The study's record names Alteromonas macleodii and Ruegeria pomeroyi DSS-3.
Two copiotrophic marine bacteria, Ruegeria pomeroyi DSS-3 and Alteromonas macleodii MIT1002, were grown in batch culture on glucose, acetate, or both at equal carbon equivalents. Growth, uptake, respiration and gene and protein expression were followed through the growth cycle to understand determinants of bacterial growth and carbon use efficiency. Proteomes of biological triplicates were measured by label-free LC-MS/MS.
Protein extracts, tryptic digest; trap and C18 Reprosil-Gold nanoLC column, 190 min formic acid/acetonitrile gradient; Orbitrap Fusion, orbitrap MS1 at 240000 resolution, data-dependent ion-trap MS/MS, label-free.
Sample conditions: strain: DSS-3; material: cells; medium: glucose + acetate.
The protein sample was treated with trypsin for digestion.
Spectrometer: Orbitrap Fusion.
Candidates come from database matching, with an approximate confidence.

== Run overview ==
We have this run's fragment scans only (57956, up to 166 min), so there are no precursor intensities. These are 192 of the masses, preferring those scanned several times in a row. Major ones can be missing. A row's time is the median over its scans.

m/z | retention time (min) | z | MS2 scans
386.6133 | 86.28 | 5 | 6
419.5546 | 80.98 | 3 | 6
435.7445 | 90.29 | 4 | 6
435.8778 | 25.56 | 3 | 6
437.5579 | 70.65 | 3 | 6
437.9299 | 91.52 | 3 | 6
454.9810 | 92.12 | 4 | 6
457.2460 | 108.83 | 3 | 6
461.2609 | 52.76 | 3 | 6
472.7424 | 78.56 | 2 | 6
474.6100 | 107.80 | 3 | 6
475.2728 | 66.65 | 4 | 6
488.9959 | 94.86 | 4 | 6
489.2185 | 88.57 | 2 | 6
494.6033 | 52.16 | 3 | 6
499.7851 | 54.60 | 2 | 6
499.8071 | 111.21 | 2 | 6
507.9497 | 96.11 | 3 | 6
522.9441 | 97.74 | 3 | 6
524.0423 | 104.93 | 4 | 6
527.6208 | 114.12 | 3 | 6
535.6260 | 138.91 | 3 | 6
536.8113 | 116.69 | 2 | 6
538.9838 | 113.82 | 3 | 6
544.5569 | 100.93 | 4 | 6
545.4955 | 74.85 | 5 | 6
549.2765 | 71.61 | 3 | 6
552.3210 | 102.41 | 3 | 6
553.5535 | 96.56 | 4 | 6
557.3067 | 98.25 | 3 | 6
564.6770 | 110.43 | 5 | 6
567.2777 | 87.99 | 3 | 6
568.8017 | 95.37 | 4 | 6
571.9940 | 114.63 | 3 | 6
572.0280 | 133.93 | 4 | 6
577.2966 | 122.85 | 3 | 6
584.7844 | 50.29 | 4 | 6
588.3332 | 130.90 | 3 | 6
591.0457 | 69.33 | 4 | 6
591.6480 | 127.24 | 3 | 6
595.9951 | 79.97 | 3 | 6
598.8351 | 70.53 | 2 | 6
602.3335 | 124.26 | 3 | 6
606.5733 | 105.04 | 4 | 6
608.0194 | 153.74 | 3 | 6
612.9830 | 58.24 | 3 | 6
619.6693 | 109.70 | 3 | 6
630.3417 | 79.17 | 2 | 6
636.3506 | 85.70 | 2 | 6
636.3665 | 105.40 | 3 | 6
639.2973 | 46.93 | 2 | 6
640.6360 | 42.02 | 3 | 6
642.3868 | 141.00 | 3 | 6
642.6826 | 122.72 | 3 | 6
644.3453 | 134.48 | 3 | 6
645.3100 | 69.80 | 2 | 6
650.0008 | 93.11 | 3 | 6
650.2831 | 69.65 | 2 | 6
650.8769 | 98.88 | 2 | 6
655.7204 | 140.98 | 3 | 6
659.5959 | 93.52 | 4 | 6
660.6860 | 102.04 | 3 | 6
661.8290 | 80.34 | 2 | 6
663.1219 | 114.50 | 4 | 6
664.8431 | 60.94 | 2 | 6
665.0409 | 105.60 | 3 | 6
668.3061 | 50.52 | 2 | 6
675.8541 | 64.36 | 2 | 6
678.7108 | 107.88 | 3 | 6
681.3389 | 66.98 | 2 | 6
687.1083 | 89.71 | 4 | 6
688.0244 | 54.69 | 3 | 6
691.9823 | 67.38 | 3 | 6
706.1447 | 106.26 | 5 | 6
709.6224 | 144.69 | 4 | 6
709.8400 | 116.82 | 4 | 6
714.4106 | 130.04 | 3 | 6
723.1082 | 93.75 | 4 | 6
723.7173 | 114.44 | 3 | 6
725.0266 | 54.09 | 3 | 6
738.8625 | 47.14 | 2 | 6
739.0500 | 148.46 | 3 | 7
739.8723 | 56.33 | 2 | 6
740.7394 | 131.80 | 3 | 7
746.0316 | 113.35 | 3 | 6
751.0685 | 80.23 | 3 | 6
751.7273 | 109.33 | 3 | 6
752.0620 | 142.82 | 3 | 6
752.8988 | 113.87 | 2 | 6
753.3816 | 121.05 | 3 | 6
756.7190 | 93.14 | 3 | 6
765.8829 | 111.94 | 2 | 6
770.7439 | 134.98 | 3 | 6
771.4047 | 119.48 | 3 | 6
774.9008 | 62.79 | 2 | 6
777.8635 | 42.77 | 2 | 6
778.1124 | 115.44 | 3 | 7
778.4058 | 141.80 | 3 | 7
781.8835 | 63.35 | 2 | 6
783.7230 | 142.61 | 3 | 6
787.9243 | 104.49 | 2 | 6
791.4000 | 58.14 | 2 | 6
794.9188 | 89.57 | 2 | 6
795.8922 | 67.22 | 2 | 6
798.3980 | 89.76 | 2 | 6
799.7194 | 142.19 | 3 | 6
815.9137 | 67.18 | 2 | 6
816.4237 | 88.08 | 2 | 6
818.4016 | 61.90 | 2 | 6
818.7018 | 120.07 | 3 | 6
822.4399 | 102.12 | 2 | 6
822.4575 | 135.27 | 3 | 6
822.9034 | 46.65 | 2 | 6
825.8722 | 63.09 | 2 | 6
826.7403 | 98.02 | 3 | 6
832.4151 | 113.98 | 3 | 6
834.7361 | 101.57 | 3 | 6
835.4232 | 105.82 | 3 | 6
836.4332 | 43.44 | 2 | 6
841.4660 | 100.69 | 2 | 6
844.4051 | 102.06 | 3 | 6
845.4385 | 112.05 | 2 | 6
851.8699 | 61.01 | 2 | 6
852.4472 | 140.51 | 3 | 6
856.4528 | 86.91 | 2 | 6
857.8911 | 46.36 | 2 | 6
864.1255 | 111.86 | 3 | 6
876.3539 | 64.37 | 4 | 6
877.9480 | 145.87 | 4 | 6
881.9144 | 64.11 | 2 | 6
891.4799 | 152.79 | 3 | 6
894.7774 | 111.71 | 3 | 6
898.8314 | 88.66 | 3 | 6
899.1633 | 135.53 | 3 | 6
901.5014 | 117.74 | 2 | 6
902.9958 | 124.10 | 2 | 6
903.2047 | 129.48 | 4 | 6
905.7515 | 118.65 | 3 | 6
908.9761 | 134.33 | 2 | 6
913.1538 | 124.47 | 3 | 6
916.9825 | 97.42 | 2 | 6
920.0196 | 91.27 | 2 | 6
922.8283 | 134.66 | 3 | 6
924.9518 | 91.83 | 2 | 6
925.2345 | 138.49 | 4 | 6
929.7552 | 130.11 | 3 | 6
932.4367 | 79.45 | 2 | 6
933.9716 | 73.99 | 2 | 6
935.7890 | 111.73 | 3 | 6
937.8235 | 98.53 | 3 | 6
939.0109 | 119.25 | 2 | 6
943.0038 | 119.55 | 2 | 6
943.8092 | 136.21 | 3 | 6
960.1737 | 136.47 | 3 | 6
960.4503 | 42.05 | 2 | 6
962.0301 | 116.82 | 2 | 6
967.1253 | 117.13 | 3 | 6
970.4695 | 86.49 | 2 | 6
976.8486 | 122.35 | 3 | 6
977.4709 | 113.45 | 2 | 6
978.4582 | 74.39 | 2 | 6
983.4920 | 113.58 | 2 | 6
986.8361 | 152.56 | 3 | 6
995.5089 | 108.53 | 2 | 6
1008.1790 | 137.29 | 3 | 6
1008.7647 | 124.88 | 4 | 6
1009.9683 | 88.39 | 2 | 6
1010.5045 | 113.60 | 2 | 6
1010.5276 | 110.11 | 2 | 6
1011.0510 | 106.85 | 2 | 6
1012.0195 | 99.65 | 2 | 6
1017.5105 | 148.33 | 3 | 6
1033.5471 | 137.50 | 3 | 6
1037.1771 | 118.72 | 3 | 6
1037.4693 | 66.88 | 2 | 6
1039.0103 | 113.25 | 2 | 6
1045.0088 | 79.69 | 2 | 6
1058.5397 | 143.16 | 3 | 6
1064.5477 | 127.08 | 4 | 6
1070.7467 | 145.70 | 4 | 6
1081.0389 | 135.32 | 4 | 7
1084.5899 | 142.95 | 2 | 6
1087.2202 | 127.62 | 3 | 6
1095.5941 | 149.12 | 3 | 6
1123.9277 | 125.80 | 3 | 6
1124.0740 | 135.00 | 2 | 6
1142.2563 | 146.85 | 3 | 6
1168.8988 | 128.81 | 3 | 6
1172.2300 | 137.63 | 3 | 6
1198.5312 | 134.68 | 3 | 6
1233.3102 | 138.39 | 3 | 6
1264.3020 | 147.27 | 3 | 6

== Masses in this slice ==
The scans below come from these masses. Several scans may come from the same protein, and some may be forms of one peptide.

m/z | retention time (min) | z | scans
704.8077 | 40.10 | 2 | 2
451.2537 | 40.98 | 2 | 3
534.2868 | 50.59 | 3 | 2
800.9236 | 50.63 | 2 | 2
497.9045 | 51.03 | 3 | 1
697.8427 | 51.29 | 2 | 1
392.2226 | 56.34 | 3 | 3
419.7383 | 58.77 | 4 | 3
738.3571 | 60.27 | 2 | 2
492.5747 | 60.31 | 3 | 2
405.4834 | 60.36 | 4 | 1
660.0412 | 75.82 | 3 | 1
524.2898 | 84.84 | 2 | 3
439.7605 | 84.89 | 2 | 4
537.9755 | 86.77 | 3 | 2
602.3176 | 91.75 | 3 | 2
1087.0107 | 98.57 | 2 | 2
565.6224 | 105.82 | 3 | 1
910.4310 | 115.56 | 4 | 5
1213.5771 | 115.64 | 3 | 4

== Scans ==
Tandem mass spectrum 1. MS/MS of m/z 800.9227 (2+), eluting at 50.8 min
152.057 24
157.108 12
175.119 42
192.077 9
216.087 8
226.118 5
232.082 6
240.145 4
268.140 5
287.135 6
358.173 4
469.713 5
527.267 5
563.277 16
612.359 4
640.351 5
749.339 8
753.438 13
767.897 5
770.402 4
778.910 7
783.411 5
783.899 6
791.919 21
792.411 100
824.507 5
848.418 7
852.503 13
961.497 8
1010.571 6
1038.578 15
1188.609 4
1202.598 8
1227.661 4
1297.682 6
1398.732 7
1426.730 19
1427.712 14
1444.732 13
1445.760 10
Assignment: RQQNLLVGESTAER
How sure: confident, 99%
Source protein: Cell shape-determining protein MreB (mreB, Q5LWC2)
Matched peaks: [(175.119, "y1 +R"), (563.277, "y5"), (749.339, "y7 +GE"), (848.418, "y8 +V"), (961.497, "y9 +L"), (1188.609, "y11 +NL"), (1444.732, "y13 +QQ"), (527.267, "b4"), (640.351, "b5 +L"), (753.438, "b6 +L"), (852.503, "b7 +V"), (1038.578, "b9 +GE"), (1297.682, "b12 +STA"), (1426.730, "b13 +E"), (157.108, "y1-H2O"), (287.135, "y2-NH3"), (358.173, "y3-NH3"), (1427.712, "y13-NH3"), (268.140, "b2-NH3"), (612.359, "a5"), (824.507, "a7"), (1010.571, "a9"), (1398.732, "a13"), (791.919, "prec-H2O²⁺"), (792.411, "prec-NH3²⁺")]

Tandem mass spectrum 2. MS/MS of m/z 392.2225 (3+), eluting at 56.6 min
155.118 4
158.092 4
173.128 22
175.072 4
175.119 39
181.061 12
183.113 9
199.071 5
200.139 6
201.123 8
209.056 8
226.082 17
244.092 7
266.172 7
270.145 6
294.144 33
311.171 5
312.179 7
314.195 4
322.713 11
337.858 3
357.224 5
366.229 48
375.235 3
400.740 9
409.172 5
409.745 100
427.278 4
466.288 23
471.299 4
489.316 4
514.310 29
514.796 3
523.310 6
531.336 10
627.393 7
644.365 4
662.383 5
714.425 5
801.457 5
Assignment: ENISSISLRR
How sure: confident, 99%
Source protein: Murein endopeptidase (mepA, Q5LWS6)
Matched peaks: [(175.119, "y1 +R"), (531.336, "y4 +SLR"), (266.172, "y4²⁺"), (322.713, "y5²⁺ +I"), (366.229, "y6²⁺ +S"), (409.745, "y7²⁺ +S"), (466.288, "y8²⁺ +I"), (523.310, "y9²⁺ +N"), (244.092, "b2 +EN"), (158.092, "y1-NH3"), (314.195, "y2-NH3"), (427.278, "y3-NH3"), (514.310, "y4-NH3"), (627.393, "y5-NH3"), (714.425, "y6-NH3"), (357.224, "y6-H2O²⁺"), (801.457, "y7-NH3"), (400.740, "y7-H2O²⁺"), (514.796, "y9-NH3²⁺"), (226.082, "b2-H2O"), (173.128, "internal IS-CO"), (175.072, "internal SS"), (183.113, "internal IS-H2O"), (201.123, "internal IS")]

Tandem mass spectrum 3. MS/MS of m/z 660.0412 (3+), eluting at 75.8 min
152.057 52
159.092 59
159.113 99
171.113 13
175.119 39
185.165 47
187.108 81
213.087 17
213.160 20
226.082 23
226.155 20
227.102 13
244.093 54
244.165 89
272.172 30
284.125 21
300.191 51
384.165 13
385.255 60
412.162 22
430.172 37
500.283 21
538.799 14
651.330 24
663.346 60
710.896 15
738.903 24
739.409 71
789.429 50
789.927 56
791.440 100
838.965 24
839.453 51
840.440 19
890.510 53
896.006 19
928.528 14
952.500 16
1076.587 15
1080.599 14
Assignment: no confident match

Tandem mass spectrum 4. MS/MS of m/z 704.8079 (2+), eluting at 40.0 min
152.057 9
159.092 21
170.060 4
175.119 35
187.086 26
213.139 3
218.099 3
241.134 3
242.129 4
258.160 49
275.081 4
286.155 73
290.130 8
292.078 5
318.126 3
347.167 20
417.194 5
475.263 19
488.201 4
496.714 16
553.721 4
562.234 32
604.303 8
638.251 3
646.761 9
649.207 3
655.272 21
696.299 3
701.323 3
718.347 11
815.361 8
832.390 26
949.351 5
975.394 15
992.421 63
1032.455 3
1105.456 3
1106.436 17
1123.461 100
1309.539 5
Assignment: VWMC[Carbamidomethyl]NNEKGDR
How sure: confident, 99%
Source protein: Murein endopeptidase (mepA, Q5LWS6)
Matched peaks: [(175.119, "y1 +R"), (347.167, "y3 +GD"), (475.263, "y4 +K"), (604.303, "y5 +E"), (718.347, "y6 +N"), (832.390, "y7 +N"), (992.421, "y8 +C[Carbamidomethyl]"), (496.714, "y8²⁺"), (1123.461, "y9 +M"), (562.234, "y9²⁺"), (1309.539, "y10 +W"), (655.272, "y10²⁺"), (286.155, "b2 +VW"), (417.194, "b3 +M"), (701.323, "y6-NH3"), (815.361, "y7-NH3"), (975.394, "y8-NH3"), (488.201, "y8-NH3²⁺"), (1105.456, "y9-H2O"), (1106.436, "y9-NH3"), (553.721, "y9-NH3²⁺"), (646.761, "y10-NH3²⁺"), (258.160, "a2"), (696.299, "prec-NH3²⁺"), (275.081, "internal C[Carbamidomethyl]N"), (290.130, "internal WM-CO"), (292.078, "internal MC[Carbamidomethyl]"), (318.126, "internal WM"), (159.092, "immonium W")]

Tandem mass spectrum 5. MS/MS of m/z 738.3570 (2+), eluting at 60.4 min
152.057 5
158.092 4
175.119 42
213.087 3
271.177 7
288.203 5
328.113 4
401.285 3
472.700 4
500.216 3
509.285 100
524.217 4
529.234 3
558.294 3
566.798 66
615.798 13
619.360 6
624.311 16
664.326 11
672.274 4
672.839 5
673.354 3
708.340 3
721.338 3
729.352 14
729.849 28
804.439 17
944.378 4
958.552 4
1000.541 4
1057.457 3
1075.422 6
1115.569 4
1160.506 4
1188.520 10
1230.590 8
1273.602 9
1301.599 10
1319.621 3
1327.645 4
Assignment: MPDDGRGQSMLIR
How sure: confident, 99%
Source protein: Cell shape-determining protein MreB (mreB, Q5LWC2)
Matched peaks: [(175.119, "y1 +R"), (288.203, "y2 +I"), (401.285, "y3 +L"), (619.360, "y5 +SM"), (804.439, "y7 +GQ"), (509.285, "y9²⁺ +GR"), (566.798, "y10²⁺ +D"), (624.311, "y11²⁺ +D"), (672.839, "y12²⁺ +P"), (672.274, "b6"), (472.700, "b9²⁺ +GQS"), (1075.422, "b10 +M"), (1188.520, "b11 +L"), (1301.599, "b12 +I"), (158.092, "y1-NH3"), (271.177, "y2-NH3"), (1000.541, "y9-NH3"), (1115.569, "y10-NH3"), (1230.590, "y11-NH3"), (615.798, "y11-NH3²⁺"), (1327.645, "y12-NH3"), (664.326, "y12-NH3²⁺"), (1273.602, "a12"), (729.352, "prec-H2O²⁺"), (729.849, "prec-NH3²⁺"), (213.087, "internal PD"), (328.113, "internal PDD")]

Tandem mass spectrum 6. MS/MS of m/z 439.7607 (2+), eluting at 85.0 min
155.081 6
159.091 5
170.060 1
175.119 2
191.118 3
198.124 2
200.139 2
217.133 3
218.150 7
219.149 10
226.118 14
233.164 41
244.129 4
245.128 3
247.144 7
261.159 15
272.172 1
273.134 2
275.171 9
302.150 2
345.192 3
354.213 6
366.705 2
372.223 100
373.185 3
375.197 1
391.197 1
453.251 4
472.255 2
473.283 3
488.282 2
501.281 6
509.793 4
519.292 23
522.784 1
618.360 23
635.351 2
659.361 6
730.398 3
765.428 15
Assignment: IFVFPGAK
How sure: confident, 99%
Source protein: Murein endopeptidase (mepA, Q5LWS6)
Matched peaks: [(218.150, "y2 +AK"), (275.171, "y3 +G"), (372.223, "y4 +P"), (519.292, "y5 +F"), (618.360, "y6 +V"), (765.428, "y7 +F"), (261.159, "b2 +IF"), (200.139, "y2-H2O"), (354.213, "y4-H2O"), (233.164, "a2"), (155.081, "internal PG"), (217.133, "internal FP-CO"), (219.149, "internal FV-CO"), (226.118, "internal PGA"), (245.128, "internal FP"), (247.144, "internal FV"), (302.150, "internal FPG"), (373.185, "internal FPGA")]

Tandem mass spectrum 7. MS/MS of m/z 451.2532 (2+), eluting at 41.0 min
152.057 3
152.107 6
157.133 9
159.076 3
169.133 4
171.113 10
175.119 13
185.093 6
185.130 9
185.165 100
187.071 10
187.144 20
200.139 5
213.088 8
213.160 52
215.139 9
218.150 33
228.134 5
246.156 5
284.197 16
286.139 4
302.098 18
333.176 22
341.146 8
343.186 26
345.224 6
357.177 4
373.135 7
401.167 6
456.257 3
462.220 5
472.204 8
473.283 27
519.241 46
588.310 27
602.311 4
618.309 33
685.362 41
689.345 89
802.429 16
Assignment: VLAVGEDAK
How sure: confident, 99%
Source protein: Cell shape-determining protein MreB (mreB, Q5LWC2)
Matched peaks: [(218.150, "y2 +AK"), (333.176, "y3 +D"), (462.220, "y4 +E"), (519.241, "y5 +G"), (618.309, "y6 +V"), (689.345, "y7 +A"), (802.429, "y8 +L"), (213.160, "b2 +VL"), (284.197, "b3 +A"), (200.139, "y2-H2O"), (185.165, "a2"), (157.133, "internal LA-CO"), (159.076, "internal GE-CO"), (171.113, "internal AV"), (185.130, "internal LA"), (187.071, "internal GE"), (228.134, "internal AVG"), (286.139, "internal VGE"), (302.098, "internal GED"), (357.177, "internal AVGE"), (373.135, "internal GEDA"), (401.167, "internal VGED")]

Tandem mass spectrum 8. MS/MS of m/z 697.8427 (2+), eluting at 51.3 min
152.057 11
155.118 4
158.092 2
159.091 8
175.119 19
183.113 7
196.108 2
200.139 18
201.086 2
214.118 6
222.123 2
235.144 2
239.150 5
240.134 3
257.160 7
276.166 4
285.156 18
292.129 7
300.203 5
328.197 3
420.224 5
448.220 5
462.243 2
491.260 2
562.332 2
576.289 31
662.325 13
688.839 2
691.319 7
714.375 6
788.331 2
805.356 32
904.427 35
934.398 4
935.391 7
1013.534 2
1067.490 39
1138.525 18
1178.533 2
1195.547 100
Assignment: AKGAYVNDNWTR
How sure: confident, 99%
Source protein: Murein endopeptidase (mepA, Q5LWS6)
Matched peaks: [(175.119, "y1 +R"), (276.166, "y2 +T"), (462.243, "y3 +W"), (576.289, "y4 +N"), (691.319, "y5 +D"), (805.356, "y6 +N"), (904.427, "y7 +V"), (1067.490, "y8 +Y"), (1138.525, "y9 +A"), (1195.547, "y10 +G"), (662.325, "y11²⁺ +K"), (200.139, "b2 +AK"), (257.160, "b3 +G"), (328.197, "b4 +A"), (491.260, "b5 +Y"), (158.092, "y1-NH3"), (788.331, "y6-NH3"), (183.113, "b2-NH3"), (239.150, "b3-H2O"), (240.134, "b3-NH3"), (300.203, "a4"), (688.839, "prec-H2O²⁺"), (214.118, "internal VN"), (292.129, "internal GAY"), (420.224, "internal KGAY"), (448.220, "internal AYVN"), (159.091, "immonium W")]

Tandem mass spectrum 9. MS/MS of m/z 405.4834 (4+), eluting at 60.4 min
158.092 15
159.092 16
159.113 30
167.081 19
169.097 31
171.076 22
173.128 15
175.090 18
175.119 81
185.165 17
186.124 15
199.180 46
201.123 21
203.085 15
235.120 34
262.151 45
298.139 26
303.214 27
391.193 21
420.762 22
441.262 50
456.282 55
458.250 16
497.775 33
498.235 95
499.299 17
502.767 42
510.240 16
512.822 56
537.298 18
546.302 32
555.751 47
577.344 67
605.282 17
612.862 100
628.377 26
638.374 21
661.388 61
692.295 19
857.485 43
Assignment: IIVCVPHGATPVEKR
How sure: probable, 90%
Source protein: Cell shape-determining protein MreB (mreB, Q5LWC2)
Matched peaks: [(175.119, "y1 +R"), (303.214, "y2 +K"), (628.377, "y5 +PVE"), (857.485, "y8 +GAT"), (497.775, "y9²⁺ +H"), (546.302, "y10²⁺ +P"), (158.092, "y1-NH3"), (537.298, "y10-H2O²⁺"), (199.180, "a2")]

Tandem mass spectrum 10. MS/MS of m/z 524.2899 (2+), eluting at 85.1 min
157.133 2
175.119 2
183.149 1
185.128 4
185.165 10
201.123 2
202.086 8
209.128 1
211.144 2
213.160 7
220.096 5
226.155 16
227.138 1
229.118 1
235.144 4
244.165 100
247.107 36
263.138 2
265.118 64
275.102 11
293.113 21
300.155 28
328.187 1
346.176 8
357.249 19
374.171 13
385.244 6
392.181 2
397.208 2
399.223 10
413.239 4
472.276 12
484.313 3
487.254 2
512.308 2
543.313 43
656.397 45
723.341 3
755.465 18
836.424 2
Assignment: EYVLADLPK
How sure: confident, 99%
Source protein: Murein endopeptidase (mepA, Q5LWS6)
Matched peaks: [(244.165, "y2 +PK"), (357.249, "y3 +L"), (472.276, "y4 +D"), (543.313, "y5 +A"), (656.397, "y6 +L"), (755.465, "y7 +V"), (293.113, "b2 +EY"), (392.181, "b3 +V"), (226.155, "y2-H2O"), (227.138, "y2-NH3"), (275.102, "b2-H2O"), (374.171, "b3-H2O"), (487.254, "b4-H2O"), (265.118, "a2"), (157.133, "internal LA-CO"), (183.149, "internal LP-CO"), (185.128, "internal LA"), (185.165, "internal VL-CO"), (201.123, "internal DL-CO"), (211.144, "internal LP"), (213.160, "internal VL"), (229.118, "internal DL"), (235.144, "internal YV-CO"), (263.138, "internal YV"), (300.155, "internal LAD"), (397.208, "internal ADLP"), (399.223, "internal VLAD"), (413.239, "internal LADL")]

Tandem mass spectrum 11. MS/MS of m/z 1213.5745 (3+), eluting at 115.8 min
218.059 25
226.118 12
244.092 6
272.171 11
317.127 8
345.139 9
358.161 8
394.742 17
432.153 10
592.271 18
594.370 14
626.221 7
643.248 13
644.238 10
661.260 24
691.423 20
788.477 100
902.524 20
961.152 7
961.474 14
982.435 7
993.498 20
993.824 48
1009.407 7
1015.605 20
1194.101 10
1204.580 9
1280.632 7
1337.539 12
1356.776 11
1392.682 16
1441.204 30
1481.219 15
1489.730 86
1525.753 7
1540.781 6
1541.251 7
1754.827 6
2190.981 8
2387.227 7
Assignment: GC[Carbamidomethyl]VDQTPPPQGDGC[Carbamidomethyl]AEAQEWVNNILNPPPPKPR
How sure: probable, 90%
Source protein: Murein endopeptidase (mepA, Q5LWS6)
Matched peaks: [(272.171, "y2 +PR"), (594.370, "y5 +PPK"), (691.423, "y6 +P"), (788.477, "y7 +P"), (394.742, "y7²⁺"), (902.524, "y8 +N"), (1015.605, "y9 +L"), (1356.776, "y12 +NNI"), (1194.101, "y21²⁺"), (1392.682, "y25²⁺"), (1441.204, "y26²⁺ +P"), (1489.730, "y27²⁺ +P"), (218.059, "b2 +GC[Carbamidomethyl]"), (317.127, "b3 +V"), (432.153, "b4 +D"), (661.260, "b6 +QT"), (1481.219, "y27-NH3²⁺"), (643.248, "b6-H2O"), (644.238, "b6-NH3"), (226.118, "internal PQ"), (244.092, "internal DQ"), (345.139, "internal DQT"), (592.271, "internal PPPQGD")]

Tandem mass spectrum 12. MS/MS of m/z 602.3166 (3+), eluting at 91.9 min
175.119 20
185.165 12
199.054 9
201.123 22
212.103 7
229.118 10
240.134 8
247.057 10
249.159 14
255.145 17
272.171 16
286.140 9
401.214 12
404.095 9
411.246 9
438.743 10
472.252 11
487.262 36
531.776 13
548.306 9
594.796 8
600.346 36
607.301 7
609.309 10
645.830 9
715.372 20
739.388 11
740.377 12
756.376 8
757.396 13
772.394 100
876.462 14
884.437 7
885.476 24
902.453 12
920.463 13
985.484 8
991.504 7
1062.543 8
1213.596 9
Assignment: QKGWSGLYIGDISQPR
How sure: confident, 99%
Source protein: Murein endopeptidase (mepA, Q5LWS6)
Matched peaks: [(175.119, "y1 +R"), (272.171, "y2 +P"), (487.262, "y4 +SQ"), (600.346, "y5 +I"), (715.372, "y6 +D"), (772.394, "y7 +G"), (885.476, "y8 +I"), (757.396, "b7"), (920.463, "b8 +Y"), (255.145, "y2-NH3"), (240.134, "b2-NH3"), (739.388, "b7-H2O"), (740.377, "b7-NH3"), (902.453, "b8-H2O"), (201.123, "internal IS"), (229.118, "internal DI"), (286.140, "internal IGD")]

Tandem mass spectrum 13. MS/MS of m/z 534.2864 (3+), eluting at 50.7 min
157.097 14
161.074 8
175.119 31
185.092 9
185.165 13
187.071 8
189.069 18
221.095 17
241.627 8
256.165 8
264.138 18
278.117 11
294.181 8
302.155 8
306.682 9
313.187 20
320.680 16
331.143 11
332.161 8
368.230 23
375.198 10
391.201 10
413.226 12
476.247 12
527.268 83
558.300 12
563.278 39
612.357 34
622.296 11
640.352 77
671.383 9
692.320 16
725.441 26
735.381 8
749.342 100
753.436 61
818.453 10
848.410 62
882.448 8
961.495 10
Same neutral mass as scan 1, at another charge and at about the same time. Shared peaks include that scan's b4, b5, b6, y1, y5, y7, y8 and y9.
Assignment: RQQNLLVGESTAER
How sure: confident, 99%
Source protein: Cell shape-determining protein MreB (mreB, Q5LWC2)
Matched peaks: [(175.119, "y1 +R"), (375.198, "y3 +AE"), (476.247, "y4 +T"), (563.278, "y5 +S"), (692.320, "y6 +E"), (749.342, "y7 +G"), (848.410, "y8 +V"), (961.495, "y9 +L"), (413.226, "b3 +RQQ"), (527.268, "b4 +N"), (264.138, "b4²⁺"), (640.352, "b5 +L"), (320.680, "b5²⁺"), (753.436, "b6 +L"), (612.357, "a5"), (725.441, "a6"), (157.097, "internal VG"), (187.071, "internal GE")]

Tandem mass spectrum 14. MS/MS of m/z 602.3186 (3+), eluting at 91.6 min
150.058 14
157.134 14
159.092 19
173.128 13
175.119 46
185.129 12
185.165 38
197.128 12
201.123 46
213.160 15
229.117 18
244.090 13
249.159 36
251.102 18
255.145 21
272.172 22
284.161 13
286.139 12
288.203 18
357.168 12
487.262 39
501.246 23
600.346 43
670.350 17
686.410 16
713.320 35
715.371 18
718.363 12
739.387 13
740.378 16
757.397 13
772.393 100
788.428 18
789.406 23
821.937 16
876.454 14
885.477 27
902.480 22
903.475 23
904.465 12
The same precursor as scan 12 and at about the same time. Recurring here: that scan's b7, y1, y2, y4, y5, y6, y7 and y8.
Assignment: QKGWSGLYIGDISQPR
How sure: confident, 99%
Source protein: Murein endopeptidase (mepA, Q5LWS6)
Matched peaks: [(175.119, "y1 +R"), (272.172, "y2 +P"), (487.262, "y4 +SQ"), (600.346, "y5 +I"), (715.371, "y6 +D"), (772.393, "y7 +G"), (885.477, "y8 +I"), (757.397, "b7"), (255.145, "y2-NH3"), (739.387, "b7-H2O"), (740.378, "b7-NH3"), (173.128, "internal IS-CO"), (201.123, "internal IS"), (229.117, "internal DI"), (286.139, "internal IGD"), (159.092, "immonium W")]

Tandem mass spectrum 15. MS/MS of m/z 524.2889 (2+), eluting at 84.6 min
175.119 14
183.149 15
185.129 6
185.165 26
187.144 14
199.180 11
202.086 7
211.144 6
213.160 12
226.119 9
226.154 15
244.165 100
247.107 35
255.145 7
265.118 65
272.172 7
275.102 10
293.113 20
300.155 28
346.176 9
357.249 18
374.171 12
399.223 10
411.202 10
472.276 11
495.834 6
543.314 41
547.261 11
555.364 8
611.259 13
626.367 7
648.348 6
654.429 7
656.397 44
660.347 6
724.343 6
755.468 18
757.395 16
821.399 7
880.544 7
Same precursor as scan 10. Recurring here: that scan's b2, y2, y3, y4, y5, y6 and y7.
Assignment: EYVLADLPK
How sure: confident, 99%
Source protein: Murein endopeptidase (mepA, Q5LWS6)
Matched peaks: [(244.165, "y2 +PK"), (357.249, "y3 +L"), (472.276, "y4 +D"), (543.314, "y5 +A"), (656.397, "y6 +L"), (755.468, "y7 +V"), (293.113, "b2 +EY"), (226.154, "y2-H2O"), (275.102, "b2-H2O"), (374.171, "b3-H2O"), (265.118, "a2"), (183.149, "internal LP-CO"), (185.129, "internal LA"), (185.165, "internal VL-CO"), (211.144, "internal LP"), (213.160, "internal VL"), (300.155, "internal LAD"), (399.223, "internal VLAD")]

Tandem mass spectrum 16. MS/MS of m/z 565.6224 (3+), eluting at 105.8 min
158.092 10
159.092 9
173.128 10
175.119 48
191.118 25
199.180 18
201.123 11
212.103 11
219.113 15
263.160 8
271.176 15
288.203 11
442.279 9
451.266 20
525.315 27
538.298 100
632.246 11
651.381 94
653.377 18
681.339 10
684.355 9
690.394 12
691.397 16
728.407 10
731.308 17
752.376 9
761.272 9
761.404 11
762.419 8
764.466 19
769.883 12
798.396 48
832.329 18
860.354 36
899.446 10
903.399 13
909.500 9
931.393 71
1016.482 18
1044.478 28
Assignment: VGGDRMDEAIISYLR
How sure: confident, 99%
Source protein: Cell shape-determining protein MreB (mreB, Q5LWC2)
Matched peaks: [(175.119, "y1 +R"), (288.203, "y2 +L"), (451.266, "y3 +Y"), (538.298, "y4 +S"), (651.381, "y5 +I"), (764.466, "y6 +I"), (769.883, "y13²⁺"), (798.396, "y14²⁺ +G"), (731.308, "b7"), (860.354, "b8 +E"), (931.393, "b9 +A"), (1044.478, "b10 +I"), (158.092, "y1-NH3"), (271.176, "y2-NH3"), (903.399, "a9"), (1016.482, "a10"), (173.128, "internal IS-CO"), (201.123, "internal IS")]

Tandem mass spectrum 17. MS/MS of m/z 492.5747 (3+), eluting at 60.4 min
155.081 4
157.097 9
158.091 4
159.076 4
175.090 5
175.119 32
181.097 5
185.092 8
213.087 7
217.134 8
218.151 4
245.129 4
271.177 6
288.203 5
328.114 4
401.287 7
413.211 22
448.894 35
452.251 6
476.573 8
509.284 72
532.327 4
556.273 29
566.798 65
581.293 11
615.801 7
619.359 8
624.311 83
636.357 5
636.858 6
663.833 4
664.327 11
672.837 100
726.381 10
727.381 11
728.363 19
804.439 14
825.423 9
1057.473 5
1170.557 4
The same neutral mass as scan 5, in a different charge state and at about the same time. Recurring here: that scan's y2, y3, y5, y7, y9²⁺, y10²⁺, y11²⁺ and y12²⁺.
Assignment: MPDDGRGQSMLIR
How sure: confident, 99%
Source protein: Cell shape-determining protein MreB (mreB, Q5LWC2)
Matched peaks: [(175.119, "y1 +R"), (288.203, "y2 +I"), (401.287, "y3 +L"), (532.327, "y4 +M"), (619.359, "y5 +S"), (804.439, "y7 +GQ"), (509.284, "y9²⁺ +GR"), (566.798, "y10²⁺ +D"), (624.311, "y11²⁺ +D"), (672.837, "y12²⁺ +P"), (448.894, "y12³⁺"), (158.091, "y1-NH3"), (271.177, "y2-NH3"), (615.801, "y11-NH3²⁺"), (663.833, "y12-H2O²⁺"), (664.327, "y12-NH3²⁺"), (185.092, "internal PD-CO"), (213.087, "internal PD"), (328.114, "internal PDD")]

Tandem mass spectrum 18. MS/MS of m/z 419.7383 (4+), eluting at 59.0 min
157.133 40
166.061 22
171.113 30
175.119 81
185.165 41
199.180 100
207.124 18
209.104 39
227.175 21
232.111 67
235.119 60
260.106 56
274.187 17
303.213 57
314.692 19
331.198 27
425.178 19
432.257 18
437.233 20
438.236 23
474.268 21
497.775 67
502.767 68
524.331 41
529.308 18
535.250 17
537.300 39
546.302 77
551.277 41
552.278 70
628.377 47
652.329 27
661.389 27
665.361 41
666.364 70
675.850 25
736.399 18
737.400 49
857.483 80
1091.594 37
Against scan 9, this peptide measures about 57.02 Da heavier. Shared peaks include that scan's y1, y2, y5, y8, y9²⁺ and y10²⁺.
Assignment: IIVC[Carbamidomethyl]VPHGATPVEKR
How sure: confident, 99%
Source protein: Cell shape-determining protein MreB (mreB, Q5LWC2)
Matched peaks: [(175.119, "y1 +R"), (303.213, "y2 +K"), (432.257, "y3 +E"), (628.377, "y5 +PV"), (314.692, "y5²⁺"), (857.483, "y8 +GAT"), (497.775, "y9²⁺ +H"), (1091.594, "y10 +P"), (546.302, "y10²⁺"), (675.850, "y12²⁺ +C[Carbamidomethyl]V"), (227.175, "b2 +II"), (537.300, "y10-H2O²⁺"), (199.180, "a2"), (207.124, "internal PH-CO"), (232.111, "internal VC[Carbamidomethyl]-CO"), (235.119, "internal PH"), (260.106, "internal VC[Carbamidomethyl]")]

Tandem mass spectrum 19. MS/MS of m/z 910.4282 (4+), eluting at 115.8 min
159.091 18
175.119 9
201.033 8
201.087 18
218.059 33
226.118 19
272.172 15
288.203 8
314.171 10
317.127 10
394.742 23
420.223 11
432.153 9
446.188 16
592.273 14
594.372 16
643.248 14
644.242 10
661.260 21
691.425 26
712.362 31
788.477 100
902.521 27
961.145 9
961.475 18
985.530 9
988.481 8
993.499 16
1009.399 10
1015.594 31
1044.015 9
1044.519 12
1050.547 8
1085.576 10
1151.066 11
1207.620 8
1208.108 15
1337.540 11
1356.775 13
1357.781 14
The same neutral mass as scan 11, in a different charge state and at about the same time. Recurring here: that scan's b6, y2, y5, y6, y7, y7²⁺, y8 and y12.
Assignment: GC[Carbamidomethyl]VDQTPPPQGDGC[Carbamidomethyl]AEAQEWVNNILNPPPPKPR
How sure: probable, 90%
Source protein: Murein endopeptidase (mepA, Q5LWS6)
Matched peaks: [(175.119, "y1 +R"), (272.172, "y2 +P"), (594.372, "y5 +PPK"), (691.425, "y6 +P"), (788.477, "y7 +P"), (394.742, "y7²⁺"), (902.521, "y8 +N"), (1356.775, "y12"), (985.530, "y17²⁺"), (1085.576, "y19²⁺ +AE"), (961.145, "y26³⁺"), (993.499, "y27³⁺ +P"), (218.059, "b2 +GC[Carbamidomethyl]"), (317.127, "b3 +V"), (432.153, "b4 +D"), (661.260, "b6 +QT"), (643.248, "b6-H2O"), (201.087, "internal AE"), (226.118, "internal PQ"), (420.223, "internal PPPQ"), (592.273, "internal PPPQGD"), (159.091, "immonium W"), (961.475, "y26³⁺ iso1"), (1357.781, "y12 iso1")]

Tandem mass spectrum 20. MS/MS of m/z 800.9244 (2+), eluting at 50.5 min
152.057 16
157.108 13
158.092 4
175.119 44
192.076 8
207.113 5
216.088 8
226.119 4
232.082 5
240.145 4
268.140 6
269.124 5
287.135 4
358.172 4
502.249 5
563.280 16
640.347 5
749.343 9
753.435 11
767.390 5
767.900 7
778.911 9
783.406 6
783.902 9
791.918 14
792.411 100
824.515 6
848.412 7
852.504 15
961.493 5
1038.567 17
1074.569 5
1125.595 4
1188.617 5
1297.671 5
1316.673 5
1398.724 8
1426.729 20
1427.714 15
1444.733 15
The same neutral mass as scan 13, in a different charge state and at about the same time. Recurring here: scan 13's b5, b6, y1, y5, y7, y8 and y9.
Assignment: RQQNLLVGESTAER
How sure: confident, 99%
Source protein: Cell shape-determining protein MreB (mreB, Q5LWC2)
Matched peaks: [(175.119, "y1 +R"), (563.280, "y5"), (749.343, "y7 +GE"), (848.412, "y8 +V"), (961.493, "y9 +L"), (1074.569, "y10 +L"), (1188.617, "y11 +N"), (1316.673, "y12 +Q"), (1444.733, "y13 +Q"), (640.347, "b5"), (753.435, "b6 +L"), (852.504, "b7 +V"), (1038.567, "b9 +GE"), (1125.595, "b10 +S"), (1297.671, "b12 +TA"), (1426.729, "b13 +E"), (157.108, "y1-H2O"), (158.092, "y1-NH3"), (287.135, "y2-NH3"), (358.172, "y3-NH3"), (1427.714, "y13-NH3"), (268.140, "b2-NH3"), (1398.724, "a13"), (791.918, "prec-H2O²⁺"), (792.411, "prec-NH3²⁺")]

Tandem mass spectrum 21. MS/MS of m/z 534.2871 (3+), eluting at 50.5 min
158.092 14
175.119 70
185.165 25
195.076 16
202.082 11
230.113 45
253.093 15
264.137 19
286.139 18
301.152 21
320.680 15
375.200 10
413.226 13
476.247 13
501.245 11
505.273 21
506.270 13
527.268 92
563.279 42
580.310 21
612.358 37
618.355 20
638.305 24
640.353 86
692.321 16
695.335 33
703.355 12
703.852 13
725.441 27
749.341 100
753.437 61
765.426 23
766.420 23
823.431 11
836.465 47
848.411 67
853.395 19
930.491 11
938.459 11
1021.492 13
The same precursor as scan 13 and at about the same time. The peaks in common include that scan's b6, y1, y3, y4, y5, y6, y7 and y8.
Assignment: RQQNLLVGESTAER
How sure: confident, 99%
Source protein: Cell shape-determining protein MreB (mreB, Q5LWC2)
Matched peaks: [(175.119, "y1 +R"), (375.200, "y3 +AE"), (476.247, "y4 +T"), (563.279, "y5 +S"), (692.321, "y6 +E"), (749.341, "y7 +G"), (848.411, "y8 +V"), (413.226, "b3 +RQQ"), (527.268, "b4 +N"), (264.137, "b4²⁺"), (640.353, "b5 +L"), (320.680, "b5²⁺"), (753.437, "b6 +L"), (158.092, "y1-NH3"), (230.113, "y4-NH3²⁺"), (612.358, "a5"), (725.441, "a6"), (286.139, "internal VGE")]
Likely also present: KGDIVM[Oxidation]DKDEYIR (3+), giving b3 301.152, y4 580.310, y5 695.335, y6 823.431, y7 938.459

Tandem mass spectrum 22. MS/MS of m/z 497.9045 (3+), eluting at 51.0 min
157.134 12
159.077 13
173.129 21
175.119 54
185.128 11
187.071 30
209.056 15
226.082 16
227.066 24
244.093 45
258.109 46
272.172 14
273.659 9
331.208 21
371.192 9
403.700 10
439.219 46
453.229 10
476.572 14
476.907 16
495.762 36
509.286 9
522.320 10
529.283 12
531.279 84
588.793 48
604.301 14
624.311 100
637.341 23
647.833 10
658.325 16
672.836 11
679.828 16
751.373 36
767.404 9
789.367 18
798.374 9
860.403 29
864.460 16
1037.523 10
Assignment: DQADALAMESQRR as its M+1 isotope
How sure: probable, 90%
Source protein: Acetyl-CoA acyltransferase/thiolase (SPO2918, Q5LPD0)
Matched peaks: [(175.119, "y1 +R"), (273.659, "y4²⁺ +SQR"), (403.700, "y6²⁺ +ME"), (439.219, "y7²⁺ +A"), (495.762, "y8²⁺ +L"), (531.279, "y9²⁺ +A"), (588.793, "y10²⁺ +D"), (624.311, "y11²⁺ +A"), (244.093, "b2 +DQ"), (529.283, "y4-NH3"), (658.325, "y5-NH3"), (789.367, "y6-NH3"), (860.403, "y7-NH3"), (679.828, "y12-NH3²⁺"), (226.082, "b2-H2O"), (227.066, "b2-NH3"), (157.134, "internal AL-CO"), (159.077, "internal AD-CO"), (185.128, "internal AL"), (187.071, "internal AD"), (258.109, "internal ADA"), (371.192, "internal ADAL")]

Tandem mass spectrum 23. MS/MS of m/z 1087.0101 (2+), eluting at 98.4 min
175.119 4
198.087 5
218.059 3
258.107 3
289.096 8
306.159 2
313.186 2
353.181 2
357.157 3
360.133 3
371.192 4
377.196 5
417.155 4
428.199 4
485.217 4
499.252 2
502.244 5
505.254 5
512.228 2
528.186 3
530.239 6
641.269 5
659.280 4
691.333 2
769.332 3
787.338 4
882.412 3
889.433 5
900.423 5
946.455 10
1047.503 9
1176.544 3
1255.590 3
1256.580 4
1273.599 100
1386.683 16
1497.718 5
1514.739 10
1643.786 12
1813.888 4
Assignment: GC[Carbamidomethyl]AAGLEQLPETGPTWQAMR
How sure: confident, 99%
Source protein: Murein endopeptidase (mepA, Q5LWS6)
Matched peaks: [(175.119, "y1 +R"), (306.159, "y2 +M"), (377.196, "y3 +A"), (505.254, "y4 +Q"), (691.333, "y5 +W"), (889.433, "y7 +PT"), (946.455, "y8 +G"), (1047.503, "y9 +T"), (1176.544, "y10 +E"), (1273.599, "y11 +P"), (1386.683, "y12 +L"), (1514.739, "y13 +Q"), (1643.786, "y14 +E"), (1813.888, "y16 +GL"), (218.059, "b2 +GC[Carbamidomethyl]"), (289.096, "b3 +A"), (360.133, "b4 +A"), (417.155, "b5 +G"), (530.239, "b6 +L"), (659.280, "b7 +E"), (787.338, "b8 +Q"), (900.423, "b9 +L"), (1255.590, "y11-H2O"), (1256.580, "y11-NH3"), (1497.718, "y13-NH3"), (512.228, "b6-H2O"), (641.269, "b7-H2O"), (769.332, "b8-H2O"), (882.412, "b9-H2O"), (502.244, "a6"), (258.107, "internal EQ"), (313.186, "internal AAGL"), (353.181, "internal LEQ-H2O"), (371.192, "internal LEQ")]

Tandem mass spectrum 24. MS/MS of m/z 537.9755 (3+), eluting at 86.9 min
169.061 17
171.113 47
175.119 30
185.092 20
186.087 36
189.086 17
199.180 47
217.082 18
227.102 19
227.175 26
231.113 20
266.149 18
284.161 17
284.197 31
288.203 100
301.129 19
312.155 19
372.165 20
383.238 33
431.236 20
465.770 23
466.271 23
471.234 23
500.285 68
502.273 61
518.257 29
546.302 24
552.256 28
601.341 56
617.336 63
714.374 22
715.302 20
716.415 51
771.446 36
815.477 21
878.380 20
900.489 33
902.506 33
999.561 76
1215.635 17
Assignment: GIILSEPSVVAYHVK
How sure: confident, 99%
Source protein: Cell shape-determining protein MreB (mreB, Q5LWC2)
Matched peaks: [(383.238, "y3 +HVK"), (546.302, "y4 +Y"), (617.336, "y5 +A"), (716.415, "y6 +V"), (815.477, "y7 +V"), (902.506, "y8 +S"), (999.561, "y9 +P"), (500.285, "y9²⁺"), (1215.635, "y11 +SE"), (171.113, "b2 +GI"), (284.197, "b3 +I"), (266.149, "internal PSV-H2O"), (284.161, "internal PSV"), (372.165, "internal AYH"), (471.234, "internal VAYH")]

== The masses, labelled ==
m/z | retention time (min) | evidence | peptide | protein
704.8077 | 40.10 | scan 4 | VWMC[Carbamidomethyl]NNEKGDR | mepA
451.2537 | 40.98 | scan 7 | VLAVGEDAK | mreB
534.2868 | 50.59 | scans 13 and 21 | RQQNLLVGESTAER | mreB
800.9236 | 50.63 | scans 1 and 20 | RQQNLLVGESTAER | mreB
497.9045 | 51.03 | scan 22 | DQADALAMESQRR as its M+1 isotope | Acetyl-CoA acyltransferase/thiolase (Q5LPD0)
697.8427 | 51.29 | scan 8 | AKGAYVNDNWTR | mepA
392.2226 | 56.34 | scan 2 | ENISSISLRR | mepA
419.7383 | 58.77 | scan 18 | IIVC[Carbamidomethyl]VPHGATPVEKR | mreB
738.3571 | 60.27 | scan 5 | MPDDGRGQSMLIR | mreB
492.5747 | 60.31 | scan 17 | MPDDGRGQSMLIR | mreB
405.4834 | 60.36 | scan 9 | IIVCVPHGATPVEKR | mreB
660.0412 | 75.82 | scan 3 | unknown | -
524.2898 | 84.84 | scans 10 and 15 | EYVLADLPK | mepA
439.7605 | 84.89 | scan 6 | IFVFPGAK | mepA
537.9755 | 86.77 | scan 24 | GIILSEPSVVAYHVK | mreB
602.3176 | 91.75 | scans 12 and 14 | QKGWSGLYIGDISQPR | mepA
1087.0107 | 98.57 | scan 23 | GC[Carbamidomethyl]AAGLEQLPETGPTWQAMR | mepA
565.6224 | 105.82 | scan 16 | VGGDRMDEAIISYLR | mreB
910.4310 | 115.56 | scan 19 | GC[Carbamidomethyl]VDQTPPPQGDGC[Carbamidomethyl]AEAQEWVNNILNPPPPKPR | mepA
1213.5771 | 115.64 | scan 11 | GC[Carbamidomethyl]VDQTPPPQGDGC[Carbamidomethyl]AEAQEWVNNILNPPPPKPR | mepA

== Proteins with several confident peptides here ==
- Scans 1, 5, 7, 9, 13, 16, 17, 18, 20, 21 and 24: 6 peptides of Cell shape-determining protein MreB (mreB, Q5LWC2). These scans cover residues 32-46, 52-60, 109-123, 188-216 and 226-238 of its 348 residues.
- Scans 2, 4, 6, 8, 10, 11, 12, 14, 15, 19 and 23: 8 peptides of Murein endopeptidase (mepA, Q5LWS6). These scans cover residues 52-71, 97-112, 147-168, 186-204, 232-264 and 276-284 of its 293 residues.